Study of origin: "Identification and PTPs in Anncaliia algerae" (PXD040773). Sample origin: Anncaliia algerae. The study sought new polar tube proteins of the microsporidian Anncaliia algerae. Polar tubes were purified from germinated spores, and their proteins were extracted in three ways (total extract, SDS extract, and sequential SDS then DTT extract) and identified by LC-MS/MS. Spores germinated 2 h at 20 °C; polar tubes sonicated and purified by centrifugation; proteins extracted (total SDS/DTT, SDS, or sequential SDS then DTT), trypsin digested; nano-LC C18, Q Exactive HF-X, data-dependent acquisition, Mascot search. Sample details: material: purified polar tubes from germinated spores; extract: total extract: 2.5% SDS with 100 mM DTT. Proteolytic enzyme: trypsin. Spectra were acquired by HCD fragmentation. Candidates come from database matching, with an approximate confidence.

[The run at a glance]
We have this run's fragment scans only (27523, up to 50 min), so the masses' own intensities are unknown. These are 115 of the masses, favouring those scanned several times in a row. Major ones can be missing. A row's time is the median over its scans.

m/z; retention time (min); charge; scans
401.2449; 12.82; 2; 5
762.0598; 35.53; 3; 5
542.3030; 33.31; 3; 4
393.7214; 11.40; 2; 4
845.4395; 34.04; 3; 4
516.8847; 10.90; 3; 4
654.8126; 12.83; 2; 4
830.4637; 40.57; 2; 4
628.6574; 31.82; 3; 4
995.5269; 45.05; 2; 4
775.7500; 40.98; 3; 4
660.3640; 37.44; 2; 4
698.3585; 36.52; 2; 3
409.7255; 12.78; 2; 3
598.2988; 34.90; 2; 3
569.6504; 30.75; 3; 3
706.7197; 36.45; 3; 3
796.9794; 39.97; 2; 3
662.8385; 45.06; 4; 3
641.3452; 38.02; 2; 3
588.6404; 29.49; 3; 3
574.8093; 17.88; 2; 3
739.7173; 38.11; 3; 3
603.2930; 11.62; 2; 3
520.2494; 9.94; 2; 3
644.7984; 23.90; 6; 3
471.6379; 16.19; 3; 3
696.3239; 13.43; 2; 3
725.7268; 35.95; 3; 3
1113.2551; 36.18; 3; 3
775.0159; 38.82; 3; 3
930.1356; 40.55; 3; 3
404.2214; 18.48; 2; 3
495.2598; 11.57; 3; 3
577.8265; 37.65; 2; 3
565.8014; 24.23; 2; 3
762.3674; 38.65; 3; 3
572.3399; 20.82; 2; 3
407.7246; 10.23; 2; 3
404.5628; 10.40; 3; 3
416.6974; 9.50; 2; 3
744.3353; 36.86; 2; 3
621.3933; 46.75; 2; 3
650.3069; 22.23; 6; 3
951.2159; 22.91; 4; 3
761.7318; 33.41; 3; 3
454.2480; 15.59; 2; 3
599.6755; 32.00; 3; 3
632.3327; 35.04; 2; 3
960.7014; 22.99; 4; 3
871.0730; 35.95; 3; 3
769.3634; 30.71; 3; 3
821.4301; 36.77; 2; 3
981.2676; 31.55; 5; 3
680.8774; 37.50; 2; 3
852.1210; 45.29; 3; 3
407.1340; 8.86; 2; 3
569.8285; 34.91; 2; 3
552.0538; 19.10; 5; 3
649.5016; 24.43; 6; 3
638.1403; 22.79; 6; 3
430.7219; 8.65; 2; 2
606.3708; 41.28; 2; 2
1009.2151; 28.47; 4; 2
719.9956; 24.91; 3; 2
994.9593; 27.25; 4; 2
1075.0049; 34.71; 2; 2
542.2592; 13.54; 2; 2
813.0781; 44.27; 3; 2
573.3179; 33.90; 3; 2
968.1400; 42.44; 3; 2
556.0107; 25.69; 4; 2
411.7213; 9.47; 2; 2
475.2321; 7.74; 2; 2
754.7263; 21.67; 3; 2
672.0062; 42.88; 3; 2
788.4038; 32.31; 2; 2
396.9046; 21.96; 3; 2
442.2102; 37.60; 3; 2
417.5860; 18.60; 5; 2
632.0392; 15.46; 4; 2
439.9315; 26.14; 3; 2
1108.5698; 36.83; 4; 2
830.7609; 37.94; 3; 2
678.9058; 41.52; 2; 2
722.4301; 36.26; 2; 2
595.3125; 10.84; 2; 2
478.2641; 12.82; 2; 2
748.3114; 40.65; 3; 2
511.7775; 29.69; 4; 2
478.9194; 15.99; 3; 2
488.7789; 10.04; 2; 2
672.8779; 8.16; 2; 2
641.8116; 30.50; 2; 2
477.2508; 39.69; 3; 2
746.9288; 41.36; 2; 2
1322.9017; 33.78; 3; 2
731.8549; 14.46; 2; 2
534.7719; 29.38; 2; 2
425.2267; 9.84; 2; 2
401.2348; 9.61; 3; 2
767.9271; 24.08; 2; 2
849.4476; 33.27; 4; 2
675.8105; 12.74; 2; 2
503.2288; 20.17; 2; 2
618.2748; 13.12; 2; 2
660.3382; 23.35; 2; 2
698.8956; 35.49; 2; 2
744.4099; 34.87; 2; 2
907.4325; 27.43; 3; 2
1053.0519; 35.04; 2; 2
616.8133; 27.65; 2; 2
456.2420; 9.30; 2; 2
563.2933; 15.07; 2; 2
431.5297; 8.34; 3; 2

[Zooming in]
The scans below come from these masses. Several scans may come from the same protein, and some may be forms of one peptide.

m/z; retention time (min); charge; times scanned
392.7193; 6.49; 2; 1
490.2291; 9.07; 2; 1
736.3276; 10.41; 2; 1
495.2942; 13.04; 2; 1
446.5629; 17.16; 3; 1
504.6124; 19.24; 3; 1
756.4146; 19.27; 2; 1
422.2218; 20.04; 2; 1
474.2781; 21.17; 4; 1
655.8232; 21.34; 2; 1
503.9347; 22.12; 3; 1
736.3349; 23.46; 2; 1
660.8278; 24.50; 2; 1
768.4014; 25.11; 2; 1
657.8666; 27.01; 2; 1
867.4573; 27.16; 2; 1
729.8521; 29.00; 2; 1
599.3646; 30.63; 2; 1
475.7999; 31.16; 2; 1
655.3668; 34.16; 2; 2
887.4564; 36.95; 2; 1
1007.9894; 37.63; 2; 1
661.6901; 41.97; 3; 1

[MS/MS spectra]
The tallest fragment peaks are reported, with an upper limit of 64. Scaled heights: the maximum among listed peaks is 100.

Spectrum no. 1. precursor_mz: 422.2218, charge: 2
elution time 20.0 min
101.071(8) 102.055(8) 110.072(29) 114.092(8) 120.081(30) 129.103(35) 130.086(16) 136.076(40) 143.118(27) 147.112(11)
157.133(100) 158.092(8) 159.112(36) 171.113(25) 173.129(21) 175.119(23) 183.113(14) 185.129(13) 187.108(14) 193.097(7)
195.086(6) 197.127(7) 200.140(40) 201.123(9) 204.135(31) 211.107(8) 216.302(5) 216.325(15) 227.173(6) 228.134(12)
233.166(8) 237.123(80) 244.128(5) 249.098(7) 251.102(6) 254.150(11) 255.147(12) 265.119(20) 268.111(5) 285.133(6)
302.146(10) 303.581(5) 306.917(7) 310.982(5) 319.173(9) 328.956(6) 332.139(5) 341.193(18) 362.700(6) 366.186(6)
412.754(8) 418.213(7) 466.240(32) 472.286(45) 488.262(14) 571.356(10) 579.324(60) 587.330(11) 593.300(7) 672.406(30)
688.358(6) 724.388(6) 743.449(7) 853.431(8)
Fragment ions:
  120.08 imm(F)
  136.08 imm(Y)
  158.09 y1-NH3
  175.12 y1
  237.12 a2
  265.12 b2
  302.15 y3-NH3
  319.17 y3
  466.24 y4
  579.32 y5
Peptide call: TYLFSGR (0.60); else something unlisted (0.40)
Protein: Protein transport protein SEC23 (H312_03319, A0A059EWJ3), if the peptide is right

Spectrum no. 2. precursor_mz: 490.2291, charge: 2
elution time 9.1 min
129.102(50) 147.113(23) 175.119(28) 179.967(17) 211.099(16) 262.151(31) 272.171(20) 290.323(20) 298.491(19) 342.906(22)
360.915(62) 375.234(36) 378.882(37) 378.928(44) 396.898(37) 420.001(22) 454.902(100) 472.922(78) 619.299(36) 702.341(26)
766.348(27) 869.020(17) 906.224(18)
Fragment ions:
  175.12 y1
  262.15 y2
  375.23 y3
  619.30 y5
  702.34 y6-CH4SO
  766.35 y6
Peptide call: VNM[+15.9949]EDISR (0.99)
Protein: Small ribosomal subunit protein uS5 (H312_00850, A0A059F3J8)

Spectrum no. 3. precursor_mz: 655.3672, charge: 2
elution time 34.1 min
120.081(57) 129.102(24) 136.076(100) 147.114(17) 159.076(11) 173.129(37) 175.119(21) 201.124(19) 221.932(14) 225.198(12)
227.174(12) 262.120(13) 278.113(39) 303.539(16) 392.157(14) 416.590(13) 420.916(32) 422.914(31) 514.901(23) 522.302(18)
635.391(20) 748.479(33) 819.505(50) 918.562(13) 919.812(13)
Fragment ions:
  120.08 imm(F)
  136.08 imm(Y)
  173.13 int. TV-CO
  175.12 y1
  201.12 int. TV
  227.17 int. IL
  278.11 b2
  392.16 b3
  522.30 y4
  635.39 y5
  748.48 y6
  819.51 y7
  918.56 y8
Peptide call: YNNVAILTVFR (0.99)
Protein: Uncharacterized protein (H312_01275, A0A059F2P8)

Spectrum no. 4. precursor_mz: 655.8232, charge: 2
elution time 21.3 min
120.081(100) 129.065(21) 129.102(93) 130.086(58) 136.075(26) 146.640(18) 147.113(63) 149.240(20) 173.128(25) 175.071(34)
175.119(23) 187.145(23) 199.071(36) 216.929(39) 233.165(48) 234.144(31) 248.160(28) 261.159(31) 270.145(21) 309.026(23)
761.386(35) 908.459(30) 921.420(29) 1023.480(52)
Fragment ions:
  120.08 imm(F)
  129.10 y1-H2O
  130.09 y1-NH3
  136.08 imm(Y)
  147.11 y1
  175.07 b2
  234.14 y2
  270.15 b3-H2O
  761.39 y6
  908.46 y7
  1023.48 y8
Peptide call: SSIDFYNHLSK (0.99)
Protein: Protein transport protein SEC23 (H312_03319, A0A059EWJ3)

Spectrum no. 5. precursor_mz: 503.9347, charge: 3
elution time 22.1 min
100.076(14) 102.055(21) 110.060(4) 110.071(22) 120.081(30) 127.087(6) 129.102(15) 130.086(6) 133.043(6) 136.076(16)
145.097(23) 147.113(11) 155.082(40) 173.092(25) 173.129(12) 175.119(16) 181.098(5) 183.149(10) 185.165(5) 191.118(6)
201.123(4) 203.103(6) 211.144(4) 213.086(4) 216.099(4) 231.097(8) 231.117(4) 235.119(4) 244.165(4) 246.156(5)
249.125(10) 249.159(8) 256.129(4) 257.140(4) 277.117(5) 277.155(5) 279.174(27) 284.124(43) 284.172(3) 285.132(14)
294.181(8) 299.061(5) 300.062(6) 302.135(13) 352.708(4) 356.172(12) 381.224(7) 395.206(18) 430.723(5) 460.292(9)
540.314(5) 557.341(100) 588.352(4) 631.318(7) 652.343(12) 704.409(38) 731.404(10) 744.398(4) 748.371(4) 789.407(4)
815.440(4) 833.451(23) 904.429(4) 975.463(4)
Fragment ions:
  110.07 imm(H)
  129.10 y1-H2O
  130.09 y1-NH3
  133.04 imm(C(cam))
  136.08 imm(Y)
  147.11 y1
  191.12 y3++
  284.17 y2
  381.22 y3
  588.35 b6-H2O
  631.32 y5
  744.40 y6
  748.37 b7-H2O
  904.43 y7
  975.46 y8
Peptide call: QPVPIAC[+57.0215]LYSPHK (0.90)
Protein: Protein transport protein SEC23 (H312_03319, A0A059EWJ3)
Probably co-isolated: ATEFPTLAR (2+), giving b2 173.09, y1 175.12, y2 246.16, b3 302.14, y5 557.34, y6 704.41, y7 833.45

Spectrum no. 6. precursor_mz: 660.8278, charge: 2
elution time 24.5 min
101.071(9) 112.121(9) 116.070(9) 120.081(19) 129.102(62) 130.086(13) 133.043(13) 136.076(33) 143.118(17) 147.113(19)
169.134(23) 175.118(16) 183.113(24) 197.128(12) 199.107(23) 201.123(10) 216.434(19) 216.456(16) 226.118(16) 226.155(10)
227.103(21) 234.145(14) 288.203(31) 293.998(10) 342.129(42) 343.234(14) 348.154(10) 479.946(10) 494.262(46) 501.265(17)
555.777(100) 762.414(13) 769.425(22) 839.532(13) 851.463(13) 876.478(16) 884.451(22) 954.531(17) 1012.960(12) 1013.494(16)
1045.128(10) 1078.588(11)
Fragment ions:
  101.07 imm(Q)
  120.08 imm(F)
  129.10 y1-H2O
  130.09 y1-NH3
  136.08 imm(Y)
  147.11 y1
  183.11 a2
  234.15 y2
  342.13 int. PED
  348.15 int. PYS
  494.26 y4
  555.78 y9++
  769.43 y6
  884.45 y7
  1013.49 y8
Peptide call: [-17.0265]-QVPEDFKPYSK (0.99)
Protein: Small ribosomal subunit protein uS15 N-terminal domain-containing protein (H312_01865, A0A059F083)

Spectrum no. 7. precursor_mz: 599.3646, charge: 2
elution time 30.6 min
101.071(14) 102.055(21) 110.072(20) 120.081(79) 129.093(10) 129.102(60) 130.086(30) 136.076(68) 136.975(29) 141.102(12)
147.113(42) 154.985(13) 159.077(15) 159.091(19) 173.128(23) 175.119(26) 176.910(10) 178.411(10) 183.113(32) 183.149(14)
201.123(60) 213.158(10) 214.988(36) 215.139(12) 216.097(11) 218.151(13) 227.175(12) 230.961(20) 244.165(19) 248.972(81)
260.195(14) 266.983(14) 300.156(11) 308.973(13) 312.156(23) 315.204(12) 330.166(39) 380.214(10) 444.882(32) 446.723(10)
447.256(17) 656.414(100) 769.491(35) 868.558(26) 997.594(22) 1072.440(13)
Fragment ions:
  102.06 imm(E)
  173.13 a2
  175.12 y1
  183.11 b2-H2O
  201.12 b2
  312.16 b3-H2O
  330.17 b3
  656.41 y6
  769.49 y7
  868.56 y8
  997.59 y9
Peptide call: VTEVLPTGLLR (0.99)
Protein: DNA replication licensing factor MCM7 (MCM7, A0A059EYT0)

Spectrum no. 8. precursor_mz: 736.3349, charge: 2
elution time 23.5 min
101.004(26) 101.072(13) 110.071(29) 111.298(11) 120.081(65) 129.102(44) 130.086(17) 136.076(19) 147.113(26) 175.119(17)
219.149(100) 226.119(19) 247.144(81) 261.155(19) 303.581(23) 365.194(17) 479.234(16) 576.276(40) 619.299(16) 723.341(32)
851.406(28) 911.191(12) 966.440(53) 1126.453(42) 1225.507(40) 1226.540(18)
Fragment ions:
  101.07 imm(Q)
  120.08 imm(F)
  175.12 y1
  219.15 a2
  247.14 b2
  576.28 y5
  723.34 y6
  851.41 y7
  966.44 y8
  1126.45 y9
  1225.51 y10
Peptide call: FVVC[+57.0215]DQFGSQER (0.99)
Protein: Protein transport protein SEC23 (H312_03319, A0A059EWJ3)

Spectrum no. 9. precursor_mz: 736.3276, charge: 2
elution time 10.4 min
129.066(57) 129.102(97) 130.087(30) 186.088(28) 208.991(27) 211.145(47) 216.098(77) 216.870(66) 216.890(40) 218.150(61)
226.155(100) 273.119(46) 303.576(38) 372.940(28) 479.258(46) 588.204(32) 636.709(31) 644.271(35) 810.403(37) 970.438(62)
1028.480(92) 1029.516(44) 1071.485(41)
Fragment ions:
  129.10 y1-H2O
  130.09 y1-NH3
  216.10 b2
  218.15 y2
  273.12 b3
  479.26 y4
  810.40 y7
  970.44 y8
  1071.49 y9
Peptide call: TNGQTC[+57.0215]TTENFAK (0.99)
Protein: Small ribosomal subunit protein uS5 (H312_00850, A0A059F3J8)

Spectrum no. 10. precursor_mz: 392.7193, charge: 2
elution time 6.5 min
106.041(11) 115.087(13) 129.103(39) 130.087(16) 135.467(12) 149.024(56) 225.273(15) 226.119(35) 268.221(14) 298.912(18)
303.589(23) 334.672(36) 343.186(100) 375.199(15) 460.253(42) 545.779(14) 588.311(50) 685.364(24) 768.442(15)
Fragment ions:
  226.12 int. PQ
  334.67 y6-NH3++
  343.19 y6++
  460.25 y4
  588.31 y5
  685.36 y6
Peptide call: VPQSTPR (0.75); else something unlisted (0.25)
Protein: Small ribosomal subunit protein uS5 (H312_00850, A0A059F3J8), if the peptide is right

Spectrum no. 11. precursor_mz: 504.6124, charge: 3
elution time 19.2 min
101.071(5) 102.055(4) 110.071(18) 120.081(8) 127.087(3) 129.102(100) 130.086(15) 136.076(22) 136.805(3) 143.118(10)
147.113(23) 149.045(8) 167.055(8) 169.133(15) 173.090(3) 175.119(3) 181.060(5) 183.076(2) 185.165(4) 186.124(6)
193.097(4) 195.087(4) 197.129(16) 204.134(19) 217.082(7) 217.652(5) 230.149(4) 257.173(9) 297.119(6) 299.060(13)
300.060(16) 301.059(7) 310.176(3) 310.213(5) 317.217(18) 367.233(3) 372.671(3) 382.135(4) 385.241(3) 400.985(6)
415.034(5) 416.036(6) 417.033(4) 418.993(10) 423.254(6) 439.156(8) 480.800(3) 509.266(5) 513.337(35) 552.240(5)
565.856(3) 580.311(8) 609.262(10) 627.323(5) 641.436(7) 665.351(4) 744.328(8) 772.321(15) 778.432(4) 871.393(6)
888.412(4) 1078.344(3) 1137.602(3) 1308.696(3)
Fragment ions:
  102.06 imm(E)
  110.07 imm(H)
  129.10 y1-H2O
  130.09 y1-NH3
  136.08 imm(Y)
  147.11 y1
  186.12 y2-H2O
  204.13 y2
  217.08 a2
  257.17 y5++
  310.21 int. PVL
  317.22 y3
  367.23 int. PVLG
  382.14 b3
  423.25 y12+++
  439.16 b4
  480.80 y9++
  513.34 y5
  552.24 b5
  609.26 b6
  641.44 y6
  744.33 a7
  772.32 b7
  871.39 b8
  1308.70 b12
Peptide call: DEHGIGYVKPVLGK (0.99)
Protein: Small ribosomal subunit protein uS15 N-terminal domain-containing protein (H312_01865, A0A059F083)

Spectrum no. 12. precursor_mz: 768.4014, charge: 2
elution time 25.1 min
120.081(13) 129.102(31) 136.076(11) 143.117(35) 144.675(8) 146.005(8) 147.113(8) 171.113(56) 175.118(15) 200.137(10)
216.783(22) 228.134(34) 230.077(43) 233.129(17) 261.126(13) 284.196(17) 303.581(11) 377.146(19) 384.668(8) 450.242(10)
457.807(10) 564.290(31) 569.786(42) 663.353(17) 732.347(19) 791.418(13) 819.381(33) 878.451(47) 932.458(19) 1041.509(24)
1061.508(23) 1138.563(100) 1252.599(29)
Fragment ions:
  120.08 imm(F)
  136.08 imm(Y)
  143.12 a2
  171.11 b2
  175.12 y1
  200.14 int. IN-CO
  228.13 int. IN
  284.20 b3
  450.24 y3
  564.29 y4
  569.79 y9++
  663.35 y5
  791.42 y6
  878.45 y7
  1041.51 y8
  1138.56 y9
  1252.60 y10
Peptide call: AVINPYSQVNFQR (0.99)
Protein: Protein transport protein SEC23 (H312_03319, A0A059EWJ3)

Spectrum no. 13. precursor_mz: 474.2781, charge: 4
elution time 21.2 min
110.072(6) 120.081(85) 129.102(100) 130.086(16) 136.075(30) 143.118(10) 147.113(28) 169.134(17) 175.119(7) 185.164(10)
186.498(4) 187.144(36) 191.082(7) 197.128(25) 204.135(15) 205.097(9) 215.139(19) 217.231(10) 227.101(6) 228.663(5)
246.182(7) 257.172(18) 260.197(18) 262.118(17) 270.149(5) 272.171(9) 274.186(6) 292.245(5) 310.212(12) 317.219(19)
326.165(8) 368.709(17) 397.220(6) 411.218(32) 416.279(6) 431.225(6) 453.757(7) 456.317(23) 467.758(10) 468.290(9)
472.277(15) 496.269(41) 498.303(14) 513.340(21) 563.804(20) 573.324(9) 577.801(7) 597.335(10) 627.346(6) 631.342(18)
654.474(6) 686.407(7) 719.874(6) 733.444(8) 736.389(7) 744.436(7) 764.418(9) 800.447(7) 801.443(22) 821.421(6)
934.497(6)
Compared with scan 11, this peptide measures about 382.27 Da heavier. Shared peaks include scan 11's y1, y2, y3, y5 and y5++. Moved by the same mass: that scan's b4 to 821.42 (b7 here), b5 to 934.50 (b8 here).
Fragment ions:
  110.07 imm(H)
  129.10 y1-H2O
  130.09 y1-NH3
  136.08 imm(Y)
  147.11 y1
  204.14 y2
  257.17 y5++
  310.21 int. PVL
  317.22 y3
  411.22 b7++
  416.28 y4
  467.76 b8++
  472.28 y9-NH3++
  496.27 b9++
  498.30 b4
  513.34 y5
  577.80 b10++
  627.35 b5
  821.42 b7
  934.50 b8
Peptide call: ILRDEHGIGYVKPVLGK (0.99)
Protein: Small ribosomal subunit protein uS15 N-terminal domain-containing protein (H312_01865, A0A059F083)

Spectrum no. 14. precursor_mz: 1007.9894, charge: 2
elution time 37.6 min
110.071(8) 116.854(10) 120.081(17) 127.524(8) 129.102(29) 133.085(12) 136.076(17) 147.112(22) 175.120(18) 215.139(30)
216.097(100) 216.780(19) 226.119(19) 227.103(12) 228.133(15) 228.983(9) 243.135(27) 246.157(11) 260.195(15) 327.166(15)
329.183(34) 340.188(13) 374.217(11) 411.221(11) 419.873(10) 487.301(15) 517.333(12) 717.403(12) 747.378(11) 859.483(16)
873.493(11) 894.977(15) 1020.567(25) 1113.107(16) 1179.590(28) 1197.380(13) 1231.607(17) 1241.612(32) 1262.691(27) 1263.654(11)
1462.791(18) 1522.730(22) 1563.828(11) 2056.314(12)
Fragment ions:
  120.08 imm(F)
  136.08 imm(Y)
  175.12 y1
  216.10 b2
  246.16 y2
  329.18 b3
  374.22 y3
  487.30 y4
  717.40 y6
  859.48 y8
  1231.61 y11
  1522.73 y14
Peptide call: TNIYSGFDQEAAMVLQAR as its M+1 isotope (0.99)
Protein: Protein transport protein SEC23 (H312_03319, A0A059EWJ3)

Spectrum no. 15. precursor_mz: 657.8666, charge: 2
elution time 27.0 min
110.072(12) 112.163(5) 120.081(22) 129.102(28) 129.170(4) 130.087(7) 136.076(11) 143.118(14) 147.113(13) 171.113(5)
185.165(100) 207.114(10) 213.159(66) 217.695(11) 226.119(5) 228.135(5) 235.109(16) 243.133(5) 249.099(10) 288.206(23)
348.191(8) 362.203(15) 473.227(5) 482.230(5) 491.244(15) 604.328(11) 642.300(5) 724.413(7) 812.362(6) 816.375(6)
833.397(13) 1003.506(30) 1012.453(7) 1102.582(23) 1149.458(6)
Fragment ions:
  129.10 y1-H2O
  130.09 y1-NH3
  143.12 int. GL-CO
  147.11 y1
  171.11 int. GL
  185.17 a2
  213.16 b2
  228.14 int. LN
  243.13 int. LE
  362.20 y3
  491.24 y4
  604.33 y5
  816.38 y7-NH3
  833.40 y7
  1003.51 y9
  1102.58 y10
Peptide call: VIVGLNDLETNK (0.99)
Protein: MPN domain-containing protein (H312_00686, A0A059F3Z7)

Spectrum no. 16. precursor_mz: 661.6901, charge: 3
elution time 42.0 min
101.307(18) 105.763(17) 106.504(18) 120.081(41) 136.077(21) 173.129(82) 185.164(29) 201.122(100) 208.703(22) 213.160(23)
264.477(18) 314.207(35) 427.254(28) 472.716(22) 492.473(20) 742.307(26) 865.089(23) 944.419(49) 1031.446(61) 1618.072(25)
Fragment ions:
  136.08 imm(Y)
  173.13 a2
  185.16 int. LV-CO
  201.12 b2
  213.16 int. LV
  314.21 b3
  427.25 int. LLEA
  472.72 y8++
  944.42 y8
  1031.45 y9
Peptide call: SLLVLLEAISPDEGAYHR (0.60); else something unlisted (0.40)
Protein: Protein transport protein SEC23 (H312_03319, A0A059EWJ3), if the peptide is right

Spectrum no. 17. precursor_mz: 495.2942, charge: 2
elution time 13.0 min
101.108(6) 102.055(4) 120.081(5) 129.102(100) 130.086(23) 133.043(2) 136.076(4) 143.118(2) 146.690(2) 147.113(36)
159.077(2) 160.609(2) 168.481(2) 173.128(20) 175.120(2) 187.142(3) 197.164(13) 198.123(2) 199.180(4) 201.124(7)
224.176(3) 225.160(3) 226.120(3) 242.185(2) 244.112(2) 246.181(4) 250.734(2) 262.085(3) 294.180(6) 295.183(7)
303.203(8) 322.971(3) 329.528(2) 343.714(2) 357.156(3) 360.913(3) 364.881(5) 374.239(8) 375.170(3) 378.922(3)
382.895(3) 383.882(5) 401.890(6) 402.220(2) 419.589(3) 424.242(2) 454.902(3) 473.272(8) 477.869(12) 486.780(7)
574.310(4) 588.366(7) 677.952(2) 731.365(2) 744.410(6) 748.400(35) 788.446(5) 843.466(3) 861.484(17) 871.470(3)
Fragment ions:
  101.11 a1
  129.10 y1-H2O
  130.09 y1-NH3
  133.04 imm(C(cam))
  147.11 y1
  224.18 b2-H2O
  225.16 b2-NH3
  242.19 b2
  246.18 y2
  303.20 y3
  357.16 int. IC[+57.0215]T-H2O
  374.24 y4
  375.17 int. IC[+57.0215]T
  402.22 b3
  486.78 p-NH3++
  588.37 y6
  731.37 y7-NH3
  744.41 b7
  748.40 y7
  843.47 b8
  861.48 y8
Peptide call: KIC[+57.0215]TLAGVK (0.99)
Protein: Small ribosomal subunit protein uS5 (H312_00850, A0A059F3J8)

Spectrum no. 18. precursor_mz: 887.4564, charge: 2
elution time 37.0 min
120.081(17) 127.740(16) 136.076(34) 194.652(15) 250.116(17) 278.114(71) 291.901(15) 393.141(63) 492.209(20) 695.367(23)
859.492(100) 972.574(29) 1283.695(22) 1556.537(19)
Fragment ions:
  120.08 imm(F)
  136.08 imm(Y)
  278.11 b2
  393.14 b3
  492.21 b4
  859.49 y9
  972.57 y10
Peptide call: NYDVYFIPTGGSISLK (0.90)
Protein: DNA replication licensing factor MCM7 (MCM7, A0A059EYT0)

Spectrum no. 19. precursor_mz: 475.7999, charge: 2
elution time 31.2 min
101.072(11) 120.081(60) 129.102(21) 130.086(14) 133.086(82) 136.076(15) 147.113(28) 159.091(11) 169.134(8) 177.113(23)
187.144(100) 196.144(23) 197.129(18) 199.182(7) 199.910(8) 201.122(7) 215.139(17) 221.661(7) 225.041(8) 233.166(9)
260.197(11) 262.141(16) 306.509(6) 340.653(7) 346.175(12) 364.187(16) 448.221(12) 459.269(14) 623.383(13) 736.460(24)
Fragment ions:
  129.10 y1-H2O
  130.09 y1-NH3
  136.08 imm(Y)
  147.11 y1
  187.14 a2
  197.13 b2-H2O
  215.14 b2
  260.20 y2
  346.18 int. LYS-H2O
  364.19 int. LYS
  736.46 y6
Peptide call: TLLYSLIK (0.98)
Protein: AAA+ ATPase domain-containing protein (H312_00460, A0A059F504)

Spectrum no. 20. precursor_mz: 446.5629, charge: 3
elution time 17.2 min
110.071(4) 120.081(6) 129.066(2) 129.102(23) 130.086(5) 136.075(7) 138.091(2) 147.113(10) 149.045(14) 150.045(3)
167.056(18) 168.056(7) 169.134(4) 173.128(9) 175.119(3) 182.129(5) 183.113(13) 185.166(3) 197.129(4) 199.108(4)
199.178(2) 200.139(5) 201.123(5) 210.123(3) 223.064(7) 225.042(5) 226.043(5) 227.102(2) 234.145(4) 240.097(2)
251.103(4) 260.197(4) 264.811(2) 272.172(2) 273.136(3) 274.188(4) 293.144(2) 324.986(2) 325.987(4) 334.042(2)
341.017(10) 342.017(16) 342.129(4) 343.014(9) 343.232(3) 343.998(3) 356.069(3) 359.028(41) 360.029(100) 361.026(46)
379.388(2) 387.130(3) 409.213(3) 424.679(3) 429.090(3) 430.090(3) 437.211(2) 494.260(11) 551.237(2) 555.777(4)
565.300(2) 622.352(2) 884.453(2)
Against scan 6, the neutral mass is about 17.03 Da heavier. The peaks in common include scan 6's y1, y2, y4, y7 and y9++.
Fragment ions:
  120.08 imm(F)
  129.10 y1-H2O
  130.09 y1-NH3
  136.08 imm(Y)
  147.11 y1
  199.11 y3++
  200.14 a2
  210.12 b2-H2O
  234.15 y2
  494.26 y4
  555.78 y9++
  622.35 y5
  884.45 y7
Peptide call: QVPEDFKPYSK (0.90)
Protein: Small ribosomal subunit protein uS15 N-terminal domain-containing protein (H312_01865, A0A059F083)

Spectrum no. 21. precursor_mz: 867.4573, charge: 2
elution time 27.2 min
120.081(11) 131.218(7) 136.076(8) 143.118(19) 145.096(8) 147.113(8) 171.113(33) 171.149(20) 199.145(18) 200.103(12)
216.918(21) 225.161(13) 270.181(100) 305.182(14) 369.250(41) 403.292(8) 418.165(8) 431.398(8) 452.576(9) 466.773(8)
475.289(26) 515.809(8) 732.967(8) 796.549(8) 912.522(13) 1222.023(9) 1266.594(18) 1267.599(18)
Fragment ions:
  136.08 imm(Y)
  143.12 a2
  147.11 y1
  171.11 b2
  171.15 int. VV-CO
  199.15 int. VV
  270.18 b3
  305.18 y3
  369.25 b4
  475.29 y5
  1266.59 y12
  1267.60 y12 M+1
Peptide call: AVVVVGDNENYVGLGTK (0.90)
Protein: Small ribosomal subunit protein uS5 (H312_00850, A0A059F3J8)

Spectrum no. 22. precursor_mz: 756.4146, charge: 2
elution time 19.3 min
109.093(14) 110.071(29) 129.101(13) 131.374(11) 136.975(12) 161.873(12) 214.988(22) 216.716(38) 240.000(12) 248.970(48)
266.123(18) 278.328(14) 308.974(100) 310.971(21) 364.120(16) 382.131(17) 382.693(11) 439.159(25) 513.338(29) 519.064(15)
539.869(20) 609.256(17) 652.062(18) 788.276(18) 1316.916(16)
Same neutral mass as scan 11, in a different charge state and at about the same time. Recurring here: that scan's b3, b4, b6 and y5.
Fragment ions:
  110.07 imm(H)
  129.10 y1-H2O
  364.12 b3-H2O
  382.13 b3
  439.16 b4
  513.34 y5
  609.26 b6
Peptide call: DEHGIGYVKPVLGK (0.90)
Protein: Small ribosomal subunit protein uS15 N-terminal domain-containing protein (H312_01865, A0A059F083)

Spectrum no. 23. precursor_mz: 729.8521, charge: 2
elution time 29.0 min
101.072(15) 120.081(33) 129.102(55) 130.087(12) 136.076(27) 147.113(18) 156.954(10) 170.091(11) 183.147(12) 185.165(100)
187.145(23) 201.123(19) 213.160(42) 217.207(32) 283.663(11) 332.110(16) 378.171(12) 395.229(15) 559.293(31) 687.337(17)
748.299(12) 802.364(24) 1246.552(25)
Fragment ions:
  120.08 imm(F)
  129.10 y1-H2O
  130.09 y1-NH3
  136.08 imm(Y)
  147.11 y1
  185.17 a2
  201.12 int. VT
  213.16 b2
  332.11 int. TDD
  395.23 y3
  687.34 y5
  802.36 y6
  1246.55 y10
Peptide call: IVTDDIDYETFK (0.90)
Protein: Protein transport protein SEC23 (H312_03319, A0A059EWJ3)

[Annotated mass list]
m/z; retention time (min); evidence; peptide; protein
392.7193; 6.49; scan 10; VPQSTPR (uncertain); Small ribosomal subunit protein uS5 (A0A059F3J8), if the peptide is right
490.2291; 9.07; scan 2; VNM[+15.9949]EDISR; Small ribosomal subunit protein uS5 (A0A059F3J8)
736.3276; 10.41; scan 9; TNGQTC[+57.0215]TTENFAK; Small ribosomal subunit protein uS5 (A0A059F3J8)
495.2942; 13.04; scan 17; KIC[+57.0215]TLAGVK; Small ribosomal subunit protein uS5 (A0A059F3J8)
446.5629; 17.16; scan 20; QVPEDFKPYSK; Small ribosomal subunit protein uS15 N-terminal domain-containing protein (A0A059F083)
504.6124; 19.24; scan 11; DEHGIGYVKPVLGK; Small ribosomal subunit protein uS15 N-terminal domain-containing protein (A0A059F083)
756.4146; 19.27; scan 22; DEHGIGYVKPVLGK; Small ribosomal subunit protein uS15 N-terminal domain-containing protein (A0A059F083)
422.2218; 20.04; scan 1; TYLFSGR (uncertain); Protein transport protein SEC23 (A0A059EWJ3), if the peptide is right
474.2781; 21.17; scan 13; ILRDEHGIGYVKPVLGK; Small ribosomal subunit protein uS15 N-terminal domain-containing protein (A0A059F083)
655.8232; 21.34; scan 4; SSIDFYNHLSK; Protein transport protein SEC23 (A0A059EWJ3)
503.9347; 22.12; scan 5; QPVPIAC[+57.0215]LYSPHK; Protein transport protein SEC23 (A0A059EWJ3)
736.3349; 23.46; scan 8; FVVC[+57.0215]DQFGSQER; Protein transport protein SEC23 (A0A059EWJ3)
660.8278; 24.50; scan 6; [-17.0265]-QVPEDFKPYSK; Small ribosomal subunit protein uS15 N-terminal domain-containing protein (A0A059F083)
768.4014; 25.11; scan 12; AVINPYSQVNFQR; Protein transport protein SEC23 (A0A059EWJ3)
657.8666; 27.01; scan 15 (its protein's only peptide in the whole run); VIVGLNDLETNK; MPN domain-containing protein (A0A059F3Z7) (rests on one peptide)
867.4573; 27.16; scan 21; AVVVVGDNENYVGLGTK; Small ribosomal subunit protein uS5 (A0A059F3J8)
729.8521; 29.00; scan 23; IVTDDIDYETFK; Protein transport protein SEC23 (A0A059EWJ3)
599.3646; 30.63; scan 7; VTEVLPTGLLR; MCM7
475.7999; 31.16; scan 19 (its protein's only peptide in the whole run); TLLYSLIK; AAA+ ATPase domain-containing protein (A0A059F504) (rests on one peptide)
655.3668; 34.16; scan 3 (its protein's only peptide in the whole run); YNNVAILTVFR; Uncharacterized protein (A0A059F2P8) (rests on one peptide)
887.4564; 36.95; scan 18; NYDVYFIPTGGSISLK; MCM7
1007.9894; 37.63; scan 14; TNIYSGFDQEAAMVLQAR as its M+1 isotope; Protein transport protein SEC23 (A0A059EWJ3)
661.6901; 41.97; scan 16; SLLVLLEAISPDEGAYHR (uncertain); Protein transport protein SEC23 (A0A059EWJ3), if the peptide is right

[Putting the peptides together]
- Scans 2, 9, 17 and 21: 4 peptides of Small ribosomal subunit protein uS5 (H312_00850, A0A059F3J8). These scans cover residues 39-46, 89-105, 175-183 and 189-201 of its 246 residues. Scan 10 may belong here too.
- Scans 4, 5, 8, 12, 14 and 23: 6 peptides of Protein transport protein SEC23 (H312_03319, A0A059EWJ3). These scans cover residues 31-43, 62-74, 303-313, 464-481, 658-669 and 683-694 of its 704 residues. Scans 1 and 16 may belong here too.
- Scans 6, 11, 13, 20 and 22: 3 peptides of Small ribosomal subunit protein uS15 N-terminal domain-containing protein (H312_01865, A0A059F083). These scans cover residues 53-69 and 134-144 of its 144 residues.
- Scans 7 and 18: 2 peptides of DNA replication licensing factor MCM7 (MCM7, A0A059EYT0). These scans cover residues 121-147 of its 688 residues.